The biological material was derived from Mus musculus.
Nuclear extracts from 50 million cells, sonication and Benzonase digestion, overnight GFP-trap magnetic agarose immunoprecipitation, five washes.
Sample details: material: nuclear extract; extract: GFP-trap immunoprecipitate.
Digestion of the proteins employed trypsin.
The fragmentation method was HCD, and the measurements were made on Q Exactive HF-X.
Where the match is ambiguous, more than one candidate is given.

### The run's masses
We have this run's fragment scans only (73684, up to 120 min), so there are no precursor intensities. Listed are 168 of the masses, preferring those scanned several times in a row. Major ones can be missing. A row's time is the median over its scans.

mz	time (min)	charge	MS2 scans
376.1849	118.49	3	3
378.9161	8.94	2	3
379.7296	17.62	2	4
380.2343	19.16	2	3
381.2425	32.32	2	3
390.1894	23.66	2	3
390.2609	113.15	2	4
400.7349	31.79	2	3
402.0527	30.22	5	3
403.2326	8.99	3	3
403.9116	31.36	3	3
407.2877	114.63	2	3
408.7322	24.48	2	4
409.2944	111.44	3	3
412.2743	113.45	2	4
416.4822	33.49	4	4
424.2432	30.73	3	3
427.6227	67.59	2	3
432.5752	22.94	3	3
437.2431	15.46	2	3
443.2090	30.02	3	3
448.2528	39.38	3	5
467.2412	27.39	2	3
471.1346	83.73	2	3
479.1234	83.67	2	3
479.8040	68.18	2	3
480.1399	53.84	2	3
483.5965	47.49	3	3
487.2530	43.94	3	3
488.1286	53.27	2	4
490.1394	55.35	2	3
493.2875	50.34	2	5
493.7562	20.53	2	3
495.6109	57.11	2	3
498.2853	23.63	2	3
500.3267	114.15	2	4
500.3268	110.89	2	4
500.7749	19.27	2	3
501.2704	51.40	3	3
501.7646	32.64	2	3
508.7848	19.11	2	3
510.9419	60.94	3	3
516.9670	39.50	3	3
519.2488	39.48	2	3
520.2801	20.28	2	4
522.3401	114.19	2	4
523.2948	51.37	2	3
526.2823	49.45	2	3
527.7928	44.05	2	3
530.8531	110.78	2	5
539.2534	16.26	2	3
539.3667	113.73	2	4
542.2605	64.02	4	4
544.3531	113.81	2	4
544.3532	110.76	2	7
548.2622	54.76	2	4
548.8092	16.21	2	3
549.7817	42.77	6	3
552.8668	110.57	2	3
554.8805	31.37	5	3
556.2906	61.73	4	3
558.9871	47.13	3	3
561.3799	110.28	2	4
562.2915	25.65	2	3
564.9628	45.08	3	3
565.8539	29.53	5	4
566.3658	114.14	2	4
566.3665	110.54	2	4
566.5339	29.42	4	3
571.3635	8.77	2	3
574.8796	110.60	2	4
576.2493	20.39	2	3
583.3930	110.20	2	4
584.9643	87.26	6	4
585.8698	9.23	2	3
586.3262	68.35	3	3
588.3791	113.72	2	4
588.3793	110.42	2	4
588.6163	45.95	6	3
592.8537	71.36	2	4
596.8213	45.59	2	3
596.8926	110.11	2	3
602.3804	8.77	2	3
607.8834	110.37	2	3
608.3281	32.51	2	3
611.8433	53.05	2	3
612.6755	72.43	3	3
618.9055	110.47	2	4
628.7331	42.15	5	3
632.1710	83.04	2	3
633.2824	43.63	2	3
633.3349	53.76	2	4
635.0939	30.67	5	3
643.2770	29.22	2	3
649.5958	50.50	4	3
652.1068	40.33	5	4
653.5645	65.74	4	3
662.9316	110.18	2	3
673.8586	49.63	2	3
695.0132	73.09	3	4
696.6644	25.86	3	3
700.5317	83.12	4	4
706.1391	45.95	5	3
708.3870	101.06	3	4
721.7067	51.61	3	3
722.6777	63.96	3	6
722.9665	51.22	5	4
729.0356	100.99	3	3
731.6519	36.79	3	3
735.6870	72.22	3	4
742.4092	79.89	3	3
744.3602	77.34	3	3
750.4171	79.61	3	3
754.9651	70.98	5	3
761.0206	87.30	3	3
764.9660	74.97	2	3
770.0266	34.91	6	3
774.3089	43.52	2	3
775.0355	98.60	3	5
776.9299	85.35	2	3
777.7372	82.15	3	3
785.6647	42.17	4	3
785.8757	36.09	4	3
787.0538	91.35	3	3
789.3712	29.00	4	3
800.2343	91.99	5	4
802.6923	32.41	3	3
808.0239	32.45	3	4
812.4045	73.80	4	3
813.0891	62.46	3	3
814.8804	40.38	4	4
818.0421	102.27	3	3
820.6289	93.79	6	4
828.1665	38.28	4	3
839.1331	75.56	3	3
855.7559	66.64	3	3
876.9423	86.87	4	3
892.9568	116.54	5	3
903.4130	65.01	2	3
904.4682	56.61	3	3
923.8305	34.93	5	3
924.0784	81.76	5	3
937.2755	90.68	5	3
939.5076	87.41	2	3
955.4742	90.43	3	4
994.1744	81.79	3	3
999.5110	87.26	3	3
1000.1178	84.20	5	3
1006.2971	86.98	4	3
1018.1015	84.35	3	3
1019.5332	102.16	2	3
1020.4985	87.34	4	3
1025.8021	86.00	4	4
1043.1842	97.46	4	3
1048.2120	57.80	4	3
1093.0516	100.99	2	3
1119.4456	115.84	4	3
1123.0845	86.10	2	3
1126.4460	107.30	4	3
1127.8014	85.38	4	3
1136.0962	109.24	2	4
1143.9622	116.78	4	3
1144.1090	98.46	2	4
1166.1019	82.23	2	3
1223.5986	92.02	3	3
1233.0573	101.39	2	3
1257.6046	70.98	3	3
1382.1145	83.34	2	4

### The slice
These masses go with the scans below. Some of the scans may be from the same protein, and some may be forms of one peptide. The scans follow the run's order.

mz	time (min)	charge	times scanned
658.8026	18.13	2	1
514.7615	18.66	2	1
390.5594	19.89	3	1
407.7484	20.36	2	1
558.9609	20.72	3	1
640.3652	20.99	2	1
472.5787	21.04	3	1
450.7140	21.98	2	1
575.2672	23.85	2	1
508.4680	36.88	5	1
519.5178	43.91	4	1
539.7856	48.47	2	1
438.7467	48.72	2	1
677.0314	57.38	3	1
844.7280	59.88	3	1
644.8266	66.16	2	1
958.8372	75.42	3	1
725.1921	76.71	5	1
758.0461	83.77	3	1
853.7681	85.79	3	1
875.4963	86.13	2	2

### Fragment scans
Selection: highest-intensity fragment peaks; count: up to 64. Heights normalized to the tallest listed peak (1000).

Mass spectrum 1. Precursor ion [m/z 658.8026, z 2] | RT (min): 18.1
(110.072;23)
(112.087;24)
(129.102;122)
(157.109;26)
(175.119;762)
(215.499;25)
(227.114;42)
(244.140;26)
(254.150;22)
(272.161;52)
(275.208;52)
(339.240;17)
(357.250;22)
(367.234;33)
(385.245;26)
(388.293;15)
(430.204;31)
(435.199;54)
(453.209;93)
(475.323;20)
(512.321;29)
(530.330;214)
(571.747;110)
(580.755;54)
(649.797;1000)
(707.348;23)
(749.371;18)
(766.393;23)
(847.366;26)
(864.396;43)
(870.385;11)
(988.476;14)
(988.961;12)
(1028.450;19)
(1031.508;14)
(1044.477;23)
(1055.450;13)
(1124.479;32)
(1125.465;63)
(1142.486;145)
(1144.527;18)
Interpretation: SRGEYRDYDR [0.98]
From: Serrate RNA effector molecule homolog (Srrt, Q99MR6)
Identified fragments: 112.087 immonium R-NH3, 157.109 y1-H2O+, 175.119 y1+, 227.114 b2-NH3+, 244.140 b2+, 430.204 b4+, 435.199 y3-H2O+, 453.209 y3+, 571.747 b9++, 649.797 p-H2O++, 749.371 b6+, 847.366 b7-NH3+, 864.396 b7+, 1055.450 y8-H2O+, 1124.479 b9-H2O+, 1125.465 b9-NH3+, 1142.486 b9+

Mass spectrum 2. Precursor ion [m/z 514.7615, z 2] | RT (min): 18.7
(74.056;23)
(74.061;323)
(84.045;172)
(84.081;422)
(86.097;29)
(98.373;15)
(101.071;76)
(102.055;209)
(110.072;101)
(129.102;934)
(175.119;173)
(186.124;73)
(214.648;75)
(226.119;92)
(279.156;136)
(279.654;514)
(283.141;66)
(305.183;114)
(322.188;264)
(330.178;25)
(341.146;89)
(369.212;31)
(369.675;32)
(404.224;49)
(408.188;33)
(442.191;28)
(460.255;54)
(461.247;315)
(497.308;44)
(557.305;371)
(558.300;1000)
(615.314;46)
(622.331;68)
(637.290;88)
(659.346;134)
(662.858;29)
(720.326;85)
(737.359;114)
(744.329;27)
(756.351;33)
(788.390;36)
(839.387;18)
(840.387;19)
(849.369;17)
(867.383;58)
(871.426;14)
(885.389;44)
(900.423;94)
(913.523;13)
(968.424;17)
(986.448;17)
Interpretation: KYDGKDFR [0.90]
From: Exosome RNA helicase MTR4 (Mtrex, Q9CZU3)
Identified fragments: 84.081 immonium K-NH3, 175.119 y1+, 322.188 y2+, 622.331 y5+, 720.326 y6-NH3+, 737.359 y6+, 900.423 y7+
Likely interfering peptide: EGKPQDTETPGQTR/3 at m/z 515.25, with 404.224 y3+, 461.247 y4+, 558.300 y5+, 659.346 y6+, 756.351 b7+, 788.390 y7+, 986.448 b9+

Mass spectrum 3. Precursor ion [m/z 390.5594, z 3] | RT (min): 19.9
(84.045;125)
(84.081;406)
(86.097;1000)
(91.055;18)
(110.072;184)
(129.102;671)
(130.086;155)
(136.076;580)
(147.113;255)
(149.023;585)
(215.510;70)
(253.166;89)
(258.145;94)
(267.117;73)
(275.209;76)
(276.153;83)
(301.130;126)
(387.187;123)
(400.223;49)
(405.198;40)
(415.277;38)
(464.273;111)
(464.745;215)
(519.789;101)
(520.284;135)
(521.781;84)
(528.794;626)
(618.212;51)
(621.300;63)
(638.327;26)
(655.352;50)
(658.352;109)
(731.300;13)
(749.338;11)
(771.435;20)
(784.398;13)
Interpretation: IERIPEREK [0.98]
From: UPF3 regulator of nonsense transcripts homolog B (yeast) (Upf3b, Q3ULL6)
Identified fragments: 84.045 immonium E-H2O, 84.081 immonium K-NH3, 86.097 immonium L/I, 129.102 y1-H2O+, 130.086 y1-NH3+, 147.113 y1+, 258.145 y2-H2O+, 276.153 y2+, 464.273 y7++, 519.789 y8-H2O++, 520.284 y8-NH3++, 528.794 y8++, 658.352 y5+, 771.435 y6+

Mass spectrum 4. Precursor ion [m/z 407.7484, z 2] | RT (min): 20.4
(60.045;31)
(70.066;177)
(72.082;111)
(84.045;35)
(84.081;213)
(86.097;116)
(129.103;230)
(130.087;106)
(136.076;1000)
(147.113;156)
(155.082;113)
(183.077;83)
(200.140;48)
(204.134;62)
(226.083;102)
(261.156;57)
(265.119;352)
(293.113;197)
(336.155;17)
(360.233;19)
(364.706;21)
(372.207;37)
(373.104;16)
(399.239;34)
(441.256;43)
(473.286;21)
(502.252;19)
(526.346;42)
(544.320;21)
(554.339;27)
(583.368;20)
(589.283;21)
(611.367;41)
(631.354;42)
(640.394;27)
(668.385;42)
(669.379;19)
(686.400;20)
Interpretation: RLGGGLGGK [0.75]
From: U11/U12 small nuclear ribonucleoprotein 35 kDa protein (Snrnp35, Q9D384), if the peptide is right
Identified fragments: 84.081 immonium K-NH3, 86.097 immonium L/I, 129.103 y1-H2O+, 130.087 y1-NH3+, 147.113 y1+, 204.134 y2+, 261.156 y3+, 399.239 p-NH3++, 441.256 b5+, 526.346 a6+, 554.339 b6+, 583.368 a7+, 611.367 b7+, 640.394 a8+, 668.385 b8+

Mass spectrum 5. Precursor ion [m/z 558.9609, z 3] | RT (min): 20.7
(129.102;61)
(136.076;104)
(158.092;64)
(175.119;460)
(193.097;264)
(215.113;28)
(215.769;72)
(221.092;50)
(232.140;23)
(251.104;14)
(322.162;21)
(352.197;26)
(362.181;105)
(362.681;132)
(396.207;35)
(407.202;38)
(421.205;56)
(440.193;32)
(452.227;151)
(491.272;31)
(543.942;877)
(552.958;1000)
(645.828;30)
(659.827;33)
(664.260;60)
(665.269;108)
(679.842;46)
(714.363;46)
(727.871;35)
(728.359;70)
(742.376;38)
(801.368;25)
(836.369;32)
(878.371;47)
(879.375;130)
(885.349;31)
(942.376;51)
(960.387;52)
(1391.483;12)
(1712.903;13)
Interpretation: not identified

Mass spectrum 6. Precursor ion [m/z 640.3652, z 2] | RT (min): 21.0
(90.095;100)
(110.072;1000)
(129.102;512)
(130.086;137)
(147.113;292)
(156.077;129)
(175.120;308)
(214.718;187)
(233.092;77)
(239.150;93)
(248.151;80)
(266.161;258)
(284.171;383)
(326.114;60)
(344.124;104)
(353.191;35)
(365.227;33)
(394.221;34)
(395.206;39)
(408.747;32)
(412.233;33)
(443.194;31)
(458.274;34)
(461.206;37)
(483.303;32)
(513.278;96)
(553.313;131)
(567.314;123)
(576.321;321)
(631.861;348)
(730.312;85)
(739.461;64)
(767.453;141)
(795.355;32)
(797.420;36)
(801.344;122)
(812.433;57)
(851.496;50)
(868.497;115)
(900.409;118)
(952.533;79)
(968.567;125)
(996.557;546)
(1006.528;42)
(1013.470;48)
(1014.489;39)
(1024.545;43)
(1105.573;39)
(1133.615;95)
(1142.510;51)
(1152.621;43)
Interpretation: VRNINGITQHK [0.99]
From: Serrate RNA effector molecule homolog (Srrt, Q99MR6)
Identified fragments: 110.072 immonium H, 129.102 y1-H2O+, 130.086 y1-NH3+, 147.113 y1+, 239.150 b2-NH3+, 266.161 y2-H2O+, 284.171 y2+, 353.191 b3-NH3+, 394.221 y3-H2O+, 395.206 y3-NH3+, 412.233 y3+, 483.303 b4+, 513.278 y4+, 567.314 b10++, 739.461 a7+, 767.453 b7+, 797.420 y7+, 868.497 b8+, 968.567 a9+, 996.557 b9+, 1024.545 y9+, 1133.615 b10+

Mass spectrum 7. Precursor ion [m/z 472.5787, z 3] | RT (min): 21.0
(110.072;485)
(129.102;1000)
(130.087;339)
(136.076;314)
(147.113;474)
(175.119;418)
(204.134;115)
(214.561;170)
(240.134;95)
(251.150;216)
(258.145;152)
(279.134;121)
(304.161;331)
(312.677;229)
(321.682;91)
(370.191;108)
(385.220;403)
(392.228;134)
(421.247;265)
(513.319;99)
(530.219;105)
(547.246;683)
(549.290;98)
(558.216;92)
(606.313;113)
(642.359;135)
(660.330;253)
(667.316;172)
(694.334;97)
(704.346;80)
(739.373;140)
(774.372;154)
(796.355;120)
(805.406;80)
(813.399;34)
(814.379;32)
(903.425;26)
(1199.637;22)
Interpretation: RLDKENLNEER [0.99]
From: UPF3 regulator of nonsense transcripts homolog B (yeast) (Upf3b, Q3ULL6)
Identified fragments: 175.119 y1+, 304.161 y2+, 312.677 b5-H2O++, 321.682 b5++, 370.191 b6-NH3++, 385.220 b3+, 513.319 b4+, 530.219 y4-NH3+, 547.246 y4+, 642.359 b5+, 660.330 y5+, 739.373 b6-NH3+, 774.372 y6+

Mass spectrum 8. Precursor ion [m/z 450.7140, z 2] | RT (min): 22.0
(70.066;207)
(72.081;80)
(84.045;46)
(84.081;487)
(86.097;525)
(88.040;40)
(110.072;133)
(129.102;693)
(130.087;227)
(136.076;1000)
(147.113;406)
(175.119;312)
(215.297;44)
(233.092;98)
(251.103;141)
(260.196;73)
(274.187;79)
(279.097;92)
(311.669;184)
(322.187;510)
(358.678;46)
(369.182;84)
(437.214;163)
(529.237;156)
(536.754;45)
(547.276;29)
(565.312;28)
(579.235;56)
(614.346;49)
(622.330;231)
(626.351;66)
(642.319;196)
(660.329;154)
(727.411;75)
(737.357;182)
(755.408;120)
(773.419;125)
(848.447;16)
Relative to scan 2, the neutral mass is about 128.09 Da lighter. The peaks in common include scan 2's y1+, y2+, y5+ and y6+.
Interpretation: YDGKDFR [0.99]
From: Exosome RNA helicase MTR4 (Mtrex, Q9CZU3)
Identified fragments: 84.081 immonium K-NH3, 88.040 immonium D, 136.076 immonium Y, 175.119 y1+, 251.103 a2+, 279.097 b2+, 311.669 y5++, 322.187 y2+, 369.182 y6++, 437.214 y3+, 565.312 y4+, 579.235 b5+, 622.330 y5+, 737.357 y6+

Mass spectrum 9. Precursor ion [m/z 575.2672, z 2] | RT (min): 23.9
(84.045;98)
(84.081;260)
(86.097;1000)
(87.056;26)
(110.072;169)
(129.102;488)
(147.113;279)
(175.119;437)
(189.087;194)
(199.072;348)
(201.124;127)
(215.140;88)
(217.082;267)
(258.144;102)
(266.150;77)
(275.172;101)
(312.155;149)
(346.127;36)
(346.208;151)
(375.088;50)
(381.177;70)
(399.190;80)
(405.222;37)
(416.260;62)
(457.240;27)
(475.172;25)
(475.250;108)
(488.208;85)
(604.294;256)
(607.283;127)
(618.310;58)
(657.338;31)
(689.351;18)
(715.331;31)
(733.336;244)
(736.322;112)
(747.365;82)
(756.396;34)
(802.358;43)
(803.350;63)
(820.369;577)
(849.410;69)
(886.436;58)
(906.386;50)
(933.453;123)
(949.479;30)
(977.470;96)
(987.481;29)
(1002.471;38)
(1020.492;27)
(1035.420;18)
Interpretation: ESLSEEEAQK [0.99]
From: Serrate RNA effector molecule homolog (Srrt, Q99MR6)
Identified fragments: 84.045 immonium E-H2O, 84.081 immonium K-NH3, 86.097 immonium L/I, 129.102 y1-H2O+, 147.113 y1+, 189.087 a2+, 199.072 b2-H2O+, 201.124 internal-SL, 217.082 b2+, 258.144 y2-NH3+, 275.172 y2+, 312.155 b3-H2O+, 346.127 internal-SEE, 346.208 y3+, 399.190 b4-H2O+, 457.240 y4-H2O+, 475.250 y4+, 604.294 y5+, 715.331 y6-H2O+, 733.336 y6+, 802.358 y7-H2O+, 820.369 y7+, 933.453 y8+, 1002.471 y9-H2O+, 1020.492 y9+

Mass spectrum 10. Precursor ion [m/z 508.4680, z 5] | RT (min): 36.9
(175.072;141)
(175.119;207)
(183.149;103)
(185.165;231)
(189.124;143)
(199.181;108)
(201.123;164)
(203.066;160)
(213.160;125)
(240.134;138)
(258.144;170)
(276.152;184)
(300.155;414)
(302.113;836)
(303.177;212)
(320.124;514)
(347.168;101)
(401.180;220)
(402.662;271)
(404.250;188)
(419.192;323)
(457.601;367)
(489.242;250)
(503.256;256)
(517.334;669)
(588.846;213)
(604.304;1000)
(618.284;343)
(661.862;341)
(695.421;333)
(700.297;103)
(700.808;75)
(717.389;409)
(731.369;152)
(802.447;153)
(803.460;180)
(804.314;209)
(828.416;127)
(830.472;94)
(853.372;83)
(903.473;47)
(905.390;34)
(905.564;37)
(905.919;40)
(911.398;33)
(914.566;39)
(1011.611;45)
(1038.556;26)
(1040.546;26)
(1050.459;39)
Interpretation: none found
Seems to contain ions of: SIQRPLPLEGEQR/3 at m/z 508.28, with 175.119 y1+, 201.123 b2+, 303.177 y2+, 489.242 y4+, 618.284 y5+, 695.421 b6+, 731.369 y6+, 828.416 y7+, 1038.556 y9+

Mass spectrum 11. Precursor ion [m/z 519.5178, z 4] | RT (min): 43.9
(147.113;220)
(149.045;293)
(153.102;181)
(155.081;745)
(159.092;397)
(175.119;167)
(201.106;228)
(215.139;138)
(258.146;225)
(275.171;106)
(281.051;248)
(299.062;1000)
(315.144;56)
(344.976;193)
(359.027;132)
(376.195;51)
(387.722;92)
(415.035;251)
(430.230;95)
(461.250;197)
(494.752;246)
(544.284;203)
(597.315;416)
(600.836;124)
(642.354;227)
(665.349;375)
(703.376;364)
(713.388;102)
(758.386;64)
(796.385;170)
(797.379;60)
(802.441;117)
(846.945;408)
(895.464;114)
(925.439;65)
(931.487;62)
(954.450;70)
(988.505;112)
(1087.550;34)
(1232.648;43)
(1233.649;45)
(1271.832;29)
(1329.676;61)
Interpretation: GPMPPNRISHGEVLEWQK [0.99]
From: Serrate RNA effector molecule homolog (Srrt, Q99MR6)
Identified fragments: 147.113 y1+, 155.081 b2+, 159.092 immonium W, 258.146 y2-NH3+, 275.171 y2+, 315.144 internal-WQ, 461.250 y3+, 494.752 y8++, 544.284 b10++, 597.315 y15+++, 703.376 y5+, 802.441 y6+, 846.945 y14++, 895.464 y15++, 931.487 y7+, 988.505 y8+, 1087.550 b10+

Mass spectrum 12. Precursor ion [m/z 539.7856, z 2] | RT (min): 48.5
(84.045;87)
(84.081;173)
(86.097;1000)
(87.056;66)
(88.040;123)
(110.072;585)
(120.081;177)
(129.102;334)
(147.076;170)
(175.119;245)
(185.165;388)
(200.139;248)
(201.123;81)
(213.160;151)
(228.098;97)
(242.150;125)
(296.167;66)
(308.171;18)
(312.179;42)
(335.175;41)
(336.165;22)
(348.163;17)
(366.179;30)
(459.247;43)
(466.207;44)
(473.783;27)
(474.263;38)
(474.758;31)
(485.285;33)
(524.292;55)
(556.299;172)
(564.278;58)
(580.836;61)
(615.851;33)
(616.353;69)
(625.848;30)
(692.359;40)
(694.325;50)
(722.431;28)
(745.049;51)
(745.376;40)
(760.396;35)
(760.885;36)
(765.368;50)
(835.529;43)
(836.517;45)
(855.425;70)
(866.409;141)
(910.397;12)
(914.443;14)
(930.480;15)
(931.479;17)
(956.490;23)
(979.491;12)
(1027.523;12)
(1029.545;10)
Interpretation: VLTAVEMGMK [0.99]
From: Serine/threonine-protein kinase RIO2 (Riok2, Q9CQS5)
Identified fragments: 84.045 immonium E-H2O, 84.081 immonium K-NH3, 86.097 immonium L/I, 129.102 y1-H2O+, 185.165 a2+, 213.160 b2+, 335.175 y3+, 694.325 y6+, 765.368 y7+, 866.409 y8+, 914.443 b9-H2O+, 979.491 y9+

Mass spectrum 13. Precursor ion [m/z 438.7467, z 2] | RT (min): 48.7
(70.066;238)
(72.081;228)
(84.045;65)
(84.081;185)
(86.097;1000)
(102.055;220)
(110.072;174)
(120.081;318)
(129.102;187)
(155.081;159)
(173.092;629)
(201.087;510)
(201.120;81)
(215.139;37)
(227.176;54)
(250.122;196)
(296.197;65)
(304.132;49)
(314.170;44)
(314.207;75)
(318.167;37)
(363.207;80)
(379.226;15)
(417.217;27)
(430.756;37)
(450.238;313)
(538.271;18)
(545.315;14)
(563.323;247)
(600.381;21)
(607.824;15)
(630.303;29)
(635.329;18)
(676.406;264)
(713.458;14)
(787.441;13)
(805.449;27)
Interpretation: AEIISLCK [0.99]
From: Serrate RNA effector molecule homolog (Srrt, Q99MR6)
Identified fragments: 84.045 immonium E-H2O, 84.081 immonium K-NH3, 86.097 immonium L/I, 102.055 immonium E, 129.102 y1-H2O+, 173.092 a2+, 201.087 b2+, 227.176 internal-II, 250.122 y2+, 296.197 internal-IIS-H2O, 304.132 internal-SLC, 314.170 b3+, 314.207 internal-IIS, 363.207 y3+, 417.217 internal-ISLC, 450.238 y4+, 545.315 y5-H2O+, 563.323 y5+, 676.406 y6+, 787.441 y7-H2O+, 805.449 y7+

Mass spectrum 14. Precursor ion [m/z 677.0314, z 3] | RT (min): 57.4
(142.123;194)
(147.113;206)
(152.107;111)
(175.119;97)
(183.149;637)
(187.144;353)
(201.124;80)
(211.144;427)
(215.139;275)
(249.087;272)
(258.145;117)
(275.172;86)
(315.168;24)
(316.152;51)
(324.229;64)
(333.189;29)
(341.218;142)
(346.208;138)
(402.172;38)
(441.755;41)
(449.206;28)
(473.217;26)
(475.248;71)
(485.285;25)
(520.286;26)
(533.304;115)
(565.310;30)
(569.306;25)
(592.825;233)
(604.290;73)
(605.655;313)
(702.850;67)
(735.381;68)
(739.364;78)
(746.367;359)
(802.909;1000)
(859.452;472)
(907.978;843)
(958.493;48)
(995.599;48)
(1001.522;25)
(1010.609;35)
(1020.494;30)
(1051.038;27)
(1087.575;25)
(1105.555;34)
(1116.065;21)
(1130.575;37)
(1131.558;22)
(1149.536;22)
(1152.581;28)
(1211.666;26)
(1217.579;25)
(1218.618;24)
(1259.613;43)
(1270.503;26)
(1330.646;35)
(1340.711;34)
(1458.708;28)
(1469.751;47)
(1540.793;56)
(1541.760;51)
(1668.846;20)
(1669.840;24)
Relative to scan 9, this peptide measures about 879.55 Da heavier. The peaks in common include that scan's y1+, y2+, y3+, y4+, y5+ and y9+.
Interpretation: LTPLLSVRESLSEEEAQK [0.99]
From: Serrate RNA effector molecule homolog (Srrt, Q99MR6)
Identified fragments: 147.113 y1+, 183.149 internal-PL-CO, 187.144 a2+, 201.124 internal-LS, 211.144 internal-PL, 215.139 b2+, 258.145 y2-NH3+, 275.172 y2+, 324.229 internal-PLL, 346.208 y3+, 402.172 y7-NH3++, 475.248 y4+, 604.290 y5+, 605.655 y16+++, 702.850 y12++, 746.367 y13++, 802.909 y14++, 859.452 y15++, 907.978 y16++, 958.493 y17++, 1020.494 y9+, 1149.536 y10+

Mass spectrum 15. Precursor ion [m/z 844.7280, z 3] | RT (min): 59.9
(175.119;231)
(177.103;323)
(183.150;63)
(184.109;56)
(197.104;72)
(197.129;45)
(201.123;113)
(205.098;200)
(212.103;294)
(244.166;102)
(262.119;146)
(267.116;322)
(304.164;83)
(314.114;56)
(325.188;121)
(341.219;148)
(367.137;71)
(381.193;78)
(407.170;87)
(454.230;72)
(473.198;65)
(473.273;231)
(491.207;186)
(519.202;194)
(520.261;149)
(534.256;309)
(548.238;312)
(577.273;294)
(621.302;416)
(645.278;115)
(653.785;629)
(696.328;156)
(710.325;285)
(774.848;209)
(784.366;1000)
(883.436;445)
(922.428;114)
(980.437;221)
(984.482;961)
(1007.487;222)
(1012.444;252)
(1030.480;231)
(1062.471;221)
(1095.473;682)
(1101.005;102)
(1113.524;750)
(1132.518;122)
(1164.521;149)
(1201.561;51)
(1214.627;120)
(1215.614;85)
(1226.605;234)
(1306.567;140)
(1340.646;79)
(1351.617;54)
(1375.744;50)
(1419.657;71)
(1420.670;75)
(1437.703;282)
Interpretation: MYSHPLHNDPNLETVYTLCER [0.99]
From: Exosome RNA helicase MTR4 (Mtrex, Q9CZU3)
Identified fragments: 175.119 y1+, 184.109 internal-PN-CO, 201.123 internal-TV, 212.103 internal-PN, 267.116 a2+, 304.164 y2+, 325.188 internal-PNL, 367.137 internal-HND, 407.170 y3+, 454.230 internal-PNLE, 491.207 a4+, 519.202 b4+, 520.261 y4+, 548.238 b9++, 577.273 internal-PLHND, 621.302 y5+, 645.278 b11-NH3++, 653.785 b11++, 710.325 b12++, 774.848 b13++, 784.366 y6+, 883.436 y7+, 980.437 b8+, 984.482 y8+, 1007.487 y17++, 1095.473 b9+, 1113.524 y9+, 1226.605 y10+, 1306.567 b11+, 1340.646 y11+, 1419.657 b12+, 1420.670 y12-NH3+, 1437.703 y12+

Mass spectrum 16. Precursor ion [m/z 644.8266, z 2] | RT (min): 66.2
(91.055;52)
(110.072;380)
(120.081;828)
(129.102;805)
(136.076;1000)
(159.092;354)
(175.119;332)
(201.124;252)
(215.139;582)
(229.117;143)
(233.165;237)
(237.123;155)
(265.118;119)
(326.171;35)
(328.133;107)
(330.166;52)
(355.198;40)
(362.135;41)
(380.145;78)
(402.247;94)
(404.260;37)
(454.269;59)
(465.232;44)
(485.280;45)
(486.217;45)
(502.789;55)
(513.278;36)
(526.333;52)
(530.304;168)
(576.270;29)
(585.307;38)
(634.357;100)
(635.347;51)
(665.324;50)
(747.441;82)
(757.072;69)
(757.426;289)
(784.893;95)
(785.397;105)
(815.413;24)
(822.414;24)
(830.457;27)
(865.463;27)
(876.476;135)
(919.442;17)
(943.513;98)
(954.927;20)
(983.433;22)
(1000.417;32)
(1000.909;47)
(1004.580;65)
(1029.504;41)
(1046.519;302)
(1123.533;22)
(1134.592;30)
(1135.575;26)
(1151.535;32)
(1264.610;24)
Interpretation: EICWNLQNIR [0.99]
From: Serrate RNA effector molecule homolog (Srrt, Q99MR6)
Identified fragments: 159.092 immonium W, 175.119 y1+, 215.139 a2+, 328.133 b3-H2O+, 402.247 y3+, 513.278 y4-NH3+, 530.304 y4+, 757.426 y6+, 943.513 y7+, 983.433 b8-H2O+, 1029.504 y8-NH3+, 1046.519 y8+

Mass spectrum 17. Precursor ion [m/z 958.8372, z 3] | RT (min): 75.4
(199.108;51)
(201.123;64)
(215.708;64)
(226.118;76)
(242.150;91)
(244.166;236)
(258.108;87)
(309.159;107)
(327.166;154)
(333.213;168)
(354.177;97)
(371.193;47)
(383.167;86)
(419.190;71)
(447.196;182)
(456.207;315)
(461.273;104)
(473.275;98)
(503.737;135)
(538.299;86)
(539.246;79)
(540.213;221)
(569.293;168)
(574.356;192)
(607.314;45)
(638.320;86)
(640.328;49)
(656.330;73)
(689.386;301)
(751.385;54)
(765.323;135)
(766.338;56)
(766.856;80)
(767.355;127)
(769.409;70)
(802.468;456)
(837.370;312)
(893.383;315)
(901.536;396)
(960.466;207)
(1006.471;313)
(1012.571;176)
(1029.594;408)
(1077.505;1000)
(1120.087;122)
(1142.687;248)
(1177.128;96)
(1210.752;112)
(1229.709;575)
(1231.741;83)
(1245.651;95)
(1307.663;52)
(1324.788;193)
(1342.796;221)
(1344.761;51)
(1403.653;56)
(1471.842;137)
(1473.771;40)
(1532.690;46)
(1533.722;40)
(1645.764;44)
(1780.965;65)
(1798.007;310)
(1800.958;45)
Interpretation: GNHSGSPGAQLAPTQELSLQVLDLQSVK [0.99]
From: Chromobox protein homolog 2 (Cbx2, P30658)
Identified fragments: 199.108 internal-PT, 201.123 internal-LS, 226.118 internal-PGA, 242.150 internal-QL, 258.108 internal-QE, 327.166 internal-PTQ, 333.213 y3+, 354.177 internal-PGAQ, 371.193 internal-QEL, 383.167 b9++, 447.196 b10++, 456.207 internal-PTQE, 461.273 y4+, 503.737 b11++, 538.299 internal-PGAQLA, 540.213 b6+, 569.293 internal-PTQEL, 574.356 y5+, 656.330 internal-PTQELS, 689.386 y6+, 765.323 b9+, 766.856 b16++, 767.355 b16++ iso1, 802.468 y7+, 893.383 b10+, 901.536 y8+, 1006.471 b11+, 1012.571 y9-NH3+, 1029.594 y9+, 1077.505 b12+, 1142.687 y10+, 1229.709 y11+, 1324.788 y12-H2O+, 1342.796 y12+, 1403.653 b15+, 1471.842 y13+, 1532.690 b16+, 1645.764 b17+, 1780.965 y16-NH3+, 1798.007 y16+

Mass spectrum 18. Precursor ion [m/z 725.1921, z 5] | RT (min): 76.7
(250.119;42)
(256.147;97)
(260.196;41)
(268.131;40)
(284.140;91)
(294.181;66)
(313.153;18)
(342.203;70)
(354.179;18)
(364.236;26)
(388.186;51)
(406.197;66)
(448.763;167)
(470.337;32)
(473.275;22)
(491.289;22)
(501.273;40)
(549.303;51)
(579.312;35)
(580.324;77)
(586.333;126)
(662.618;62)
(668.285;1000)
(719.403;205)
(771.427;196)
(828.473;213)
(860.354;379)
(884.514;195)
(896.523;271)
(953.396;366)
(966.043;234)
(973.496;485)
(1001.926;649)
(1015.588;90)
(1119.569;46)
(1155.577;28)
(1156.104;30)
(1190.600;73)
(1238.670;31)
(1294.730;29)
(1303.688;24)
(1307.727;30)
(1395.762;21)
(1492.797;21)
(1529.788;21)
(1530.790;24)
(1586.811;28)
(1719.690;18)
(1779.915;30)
Interpretation: LIHTLDDRTQLWASEPGTPPVPTSLPSQNPILK [0.60]
From: Serrate RNA effector molecule homolog (Srrt, Q99MR6), if the peptide is right
Identified fragments: 260.196 y2+, 364.236 b3+, 448.763 y8++, 470.337 y4+, 896.523 y8+, 1155.577 b21-H2O++, 1156.104 b21-NH3++, 1294.730 y12+, 1492.797 b12+, 1779.915 b15+

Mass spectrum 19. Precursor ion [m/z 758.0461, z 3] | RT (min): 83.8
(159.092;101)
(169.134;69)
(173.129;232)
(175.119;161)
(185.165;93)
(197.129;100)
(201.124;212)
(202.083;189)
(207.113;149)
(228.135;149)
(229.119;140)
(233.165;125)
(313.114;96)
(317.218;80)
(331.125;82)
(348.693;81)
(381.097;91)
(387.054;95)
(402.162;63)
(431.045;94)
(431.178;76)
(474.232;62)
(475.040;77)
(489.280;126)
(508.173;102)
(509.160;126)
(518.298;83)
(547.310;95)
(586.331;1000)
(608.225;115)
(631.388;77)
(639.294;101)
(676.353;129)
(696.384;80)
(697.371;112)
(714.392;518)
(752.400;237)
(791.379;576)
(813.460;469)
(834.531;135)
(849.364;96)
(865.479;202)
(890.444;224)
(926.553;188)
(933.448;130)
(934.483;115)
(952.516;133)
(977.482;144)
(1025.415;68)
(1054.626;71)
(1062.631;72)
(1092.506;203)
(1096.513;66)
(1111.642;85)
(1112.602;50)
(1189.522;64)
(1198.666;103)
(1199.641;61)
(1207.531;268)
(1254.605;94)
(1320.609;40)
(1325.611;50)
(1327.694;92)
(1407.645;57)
Interpretation: SFKEFLLSLDDSVDETEAVK [0.99]
From: Serrate RNA effector molecule homolog (Srrt, Q99MR6)
Identified fragments: 207.113 a2+, 317.218 y3+, 431.178 internal-SLDD, 474.232 b4-H2O+, 518.298 internal-KEFL, 547.310 y5+, 676.353 y6+, 752.400 b6+, 791.379 y7+, 865.479 b7+, 890.444 y8+, 952.516 b8+, 977.482 y9+, 1092.506 y10+, 1189.522 y11-H2O+, 1207.531 y11+, 1320.609 y12+, 1407.645 y13+

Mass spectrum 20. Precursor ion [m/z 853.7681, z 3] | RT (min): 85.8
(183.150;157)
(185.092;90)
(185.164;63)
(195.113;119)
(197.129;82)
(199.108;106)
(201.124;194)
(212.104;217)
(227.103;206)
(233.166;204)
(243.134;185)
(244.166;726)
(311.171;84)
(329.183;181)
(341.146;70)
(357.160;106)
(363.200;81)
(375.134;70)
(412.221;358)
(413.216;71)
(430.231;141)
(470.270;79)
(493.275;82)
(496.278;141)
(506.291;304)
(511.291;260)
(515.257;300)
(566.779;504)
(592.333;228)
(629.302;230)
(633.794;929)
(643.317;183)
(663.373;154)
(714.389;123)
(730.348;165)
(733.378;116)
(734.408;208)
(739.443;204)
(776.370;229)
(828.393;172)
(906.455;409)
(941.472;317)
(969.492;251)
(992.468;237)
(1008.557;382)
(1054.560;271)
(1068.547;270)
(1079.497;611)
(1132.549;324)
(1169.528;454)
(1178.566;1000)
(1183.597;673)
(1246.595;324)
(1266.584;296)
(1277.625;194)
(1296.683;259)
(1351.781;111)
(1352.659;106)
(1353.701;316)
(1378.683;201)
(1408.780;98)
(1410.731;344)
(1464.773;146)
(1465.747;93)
Interpretation: no peptide assigned
Seems to contain ions of: SIQTVVSCLFNPENR/2 at m/z 853.93, with 201.124 b2+, 329.183 b3+, 430.231 b4+, 515.257 y4+, 629.302 y5+, 776.370 y6+, 992.468 y8+, 1079.497 y9+, 1178.566 y10+, 1277.625 y11+, 1378.683 y12+

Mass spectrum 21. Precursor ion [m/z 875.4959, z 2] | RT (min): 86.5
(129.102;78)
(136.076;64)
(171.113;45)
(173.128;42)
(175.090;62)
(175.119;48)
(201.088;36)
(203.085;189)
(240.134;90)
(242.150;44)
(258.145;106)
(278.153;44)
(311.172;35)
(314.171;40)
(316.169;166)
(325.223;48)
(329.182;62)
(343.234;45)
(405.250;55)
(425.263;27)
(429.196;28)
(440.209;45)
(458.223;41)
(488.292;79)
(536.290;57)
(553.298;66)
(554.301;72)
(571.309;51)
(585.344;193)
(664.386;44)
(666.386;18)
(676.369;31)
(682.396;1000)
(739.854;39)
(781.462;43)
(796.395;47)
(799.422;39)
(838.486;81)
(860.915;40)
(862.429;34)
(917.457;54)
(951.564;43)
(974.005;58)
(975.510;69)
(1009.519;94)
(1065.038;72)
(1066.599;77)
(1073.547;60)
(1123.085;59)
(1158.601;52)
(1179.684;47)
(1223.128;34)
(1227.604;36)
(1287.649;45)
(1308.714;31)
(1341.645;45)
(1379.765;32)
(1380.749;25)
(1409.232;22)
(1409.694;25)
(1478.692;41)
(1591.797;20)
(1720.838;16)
Interpretation: LGSIAEIDLGVPPPIMK [0.99]
From: Serrate RNA effector molecule homolog (Srrt, Q99MR6)
Identified fragments: 129.102 y1-H2O+, 171.113 b2+, 201.088 internal-AE, 240.134 b3-H2O+, 258.145 b3+, 278.153 y2+, 314.171 internal-IAE, 329.182 internal-GSIA, 405.250 internal-PPPI, 429.196 internal-AEID, 488.292 y4+, 536.290 internal-PPPIM, 553.298 b6-H2O+, 571.309 b6+, 585.344 y5+, 666.386 b7-H2O+, 682.396 y6+, 781.462 y7+, 799.422 b8+, 838.486 y8+, 951.564 y9+, 1066.599 y10+, 1179.684 y11+, 1308.714 y12+, 1379.765 y13+

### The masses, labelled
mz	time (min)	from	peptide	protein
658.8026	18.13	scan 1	SRGEYRDYDR	Srrt
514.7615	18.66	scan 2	KYDGKDFR	Mtrex
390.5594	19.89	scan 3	IERIPEREK	Upf3b
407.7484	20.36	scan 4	RLGGGLGGK (uncertain)	Snrnp35, if the peptide is right
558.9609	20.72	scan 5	no label	-
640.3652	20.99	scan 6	VRNINGITQHK	Srrt
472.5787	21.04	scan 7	RLDKENLNEER	Upf3b
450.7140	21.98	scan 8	YDGKDFR	Mtrex
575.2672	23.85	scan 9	ESLSEEEAQK	Srrt
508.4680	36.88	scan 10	no label	-
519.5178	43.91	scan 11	GPMPPNRISHGEVLEWQK	Srrt
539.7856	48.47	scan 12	VLTAVEMGMK	Riok2
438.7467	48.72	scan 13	AEIISLCK	Srrt
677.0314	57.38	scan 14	LTPLLSVRESLSEEEAQK	Srrt
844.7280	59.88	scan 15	MYSHPLHNDPNLETVYTLCER	Mtrex
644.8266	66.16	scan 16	EICWNLQNIR	Srrt
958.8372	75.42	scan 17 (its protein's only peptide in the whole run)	GNHSGSPGAQLAPTQELSLQVLDLQSVK	Cbx2 (rests on one peptide)
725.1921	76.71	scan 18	LIHTLDDRTQLWASEPGTPPVPTSLPSQNPILK (uncertain)	Srrt, if the peptide is right
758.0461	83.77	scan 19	SFKEFLLSLDDSVDETEAVK	Srrt
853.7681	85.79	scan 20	no label	-
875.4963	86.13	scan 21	LGSIAEIDLGVPPPIMK	Srrt

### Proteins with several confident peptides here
- Scans 1, 6, 9, 11, 13, 14, 16, 19 and 21: 9 peptides of Serrate RNA effector molecule homolog (Srrt, Q99MR6). These scans cover residues 51-60, 134-170, 434-441, 476-485, 503-513, 646-663 and 669-686 of its 875 residues. Scan 18 may belong here too.
- Scans 2, 8 and 15: 3 peptides of Exosome RNA helicase MTR4 (Mtrex, Q9CZU3). These scans cover residues 501-508 and 802-822 of its 1040 residues.
- Scans 3 and 7: 2 peptides of UPF3 regulator of nonsense transcripts homolog B (yeast) (Upf3b, Q3ULL6). These scans cover residues 253-261 and 290-300 of its 472 residues.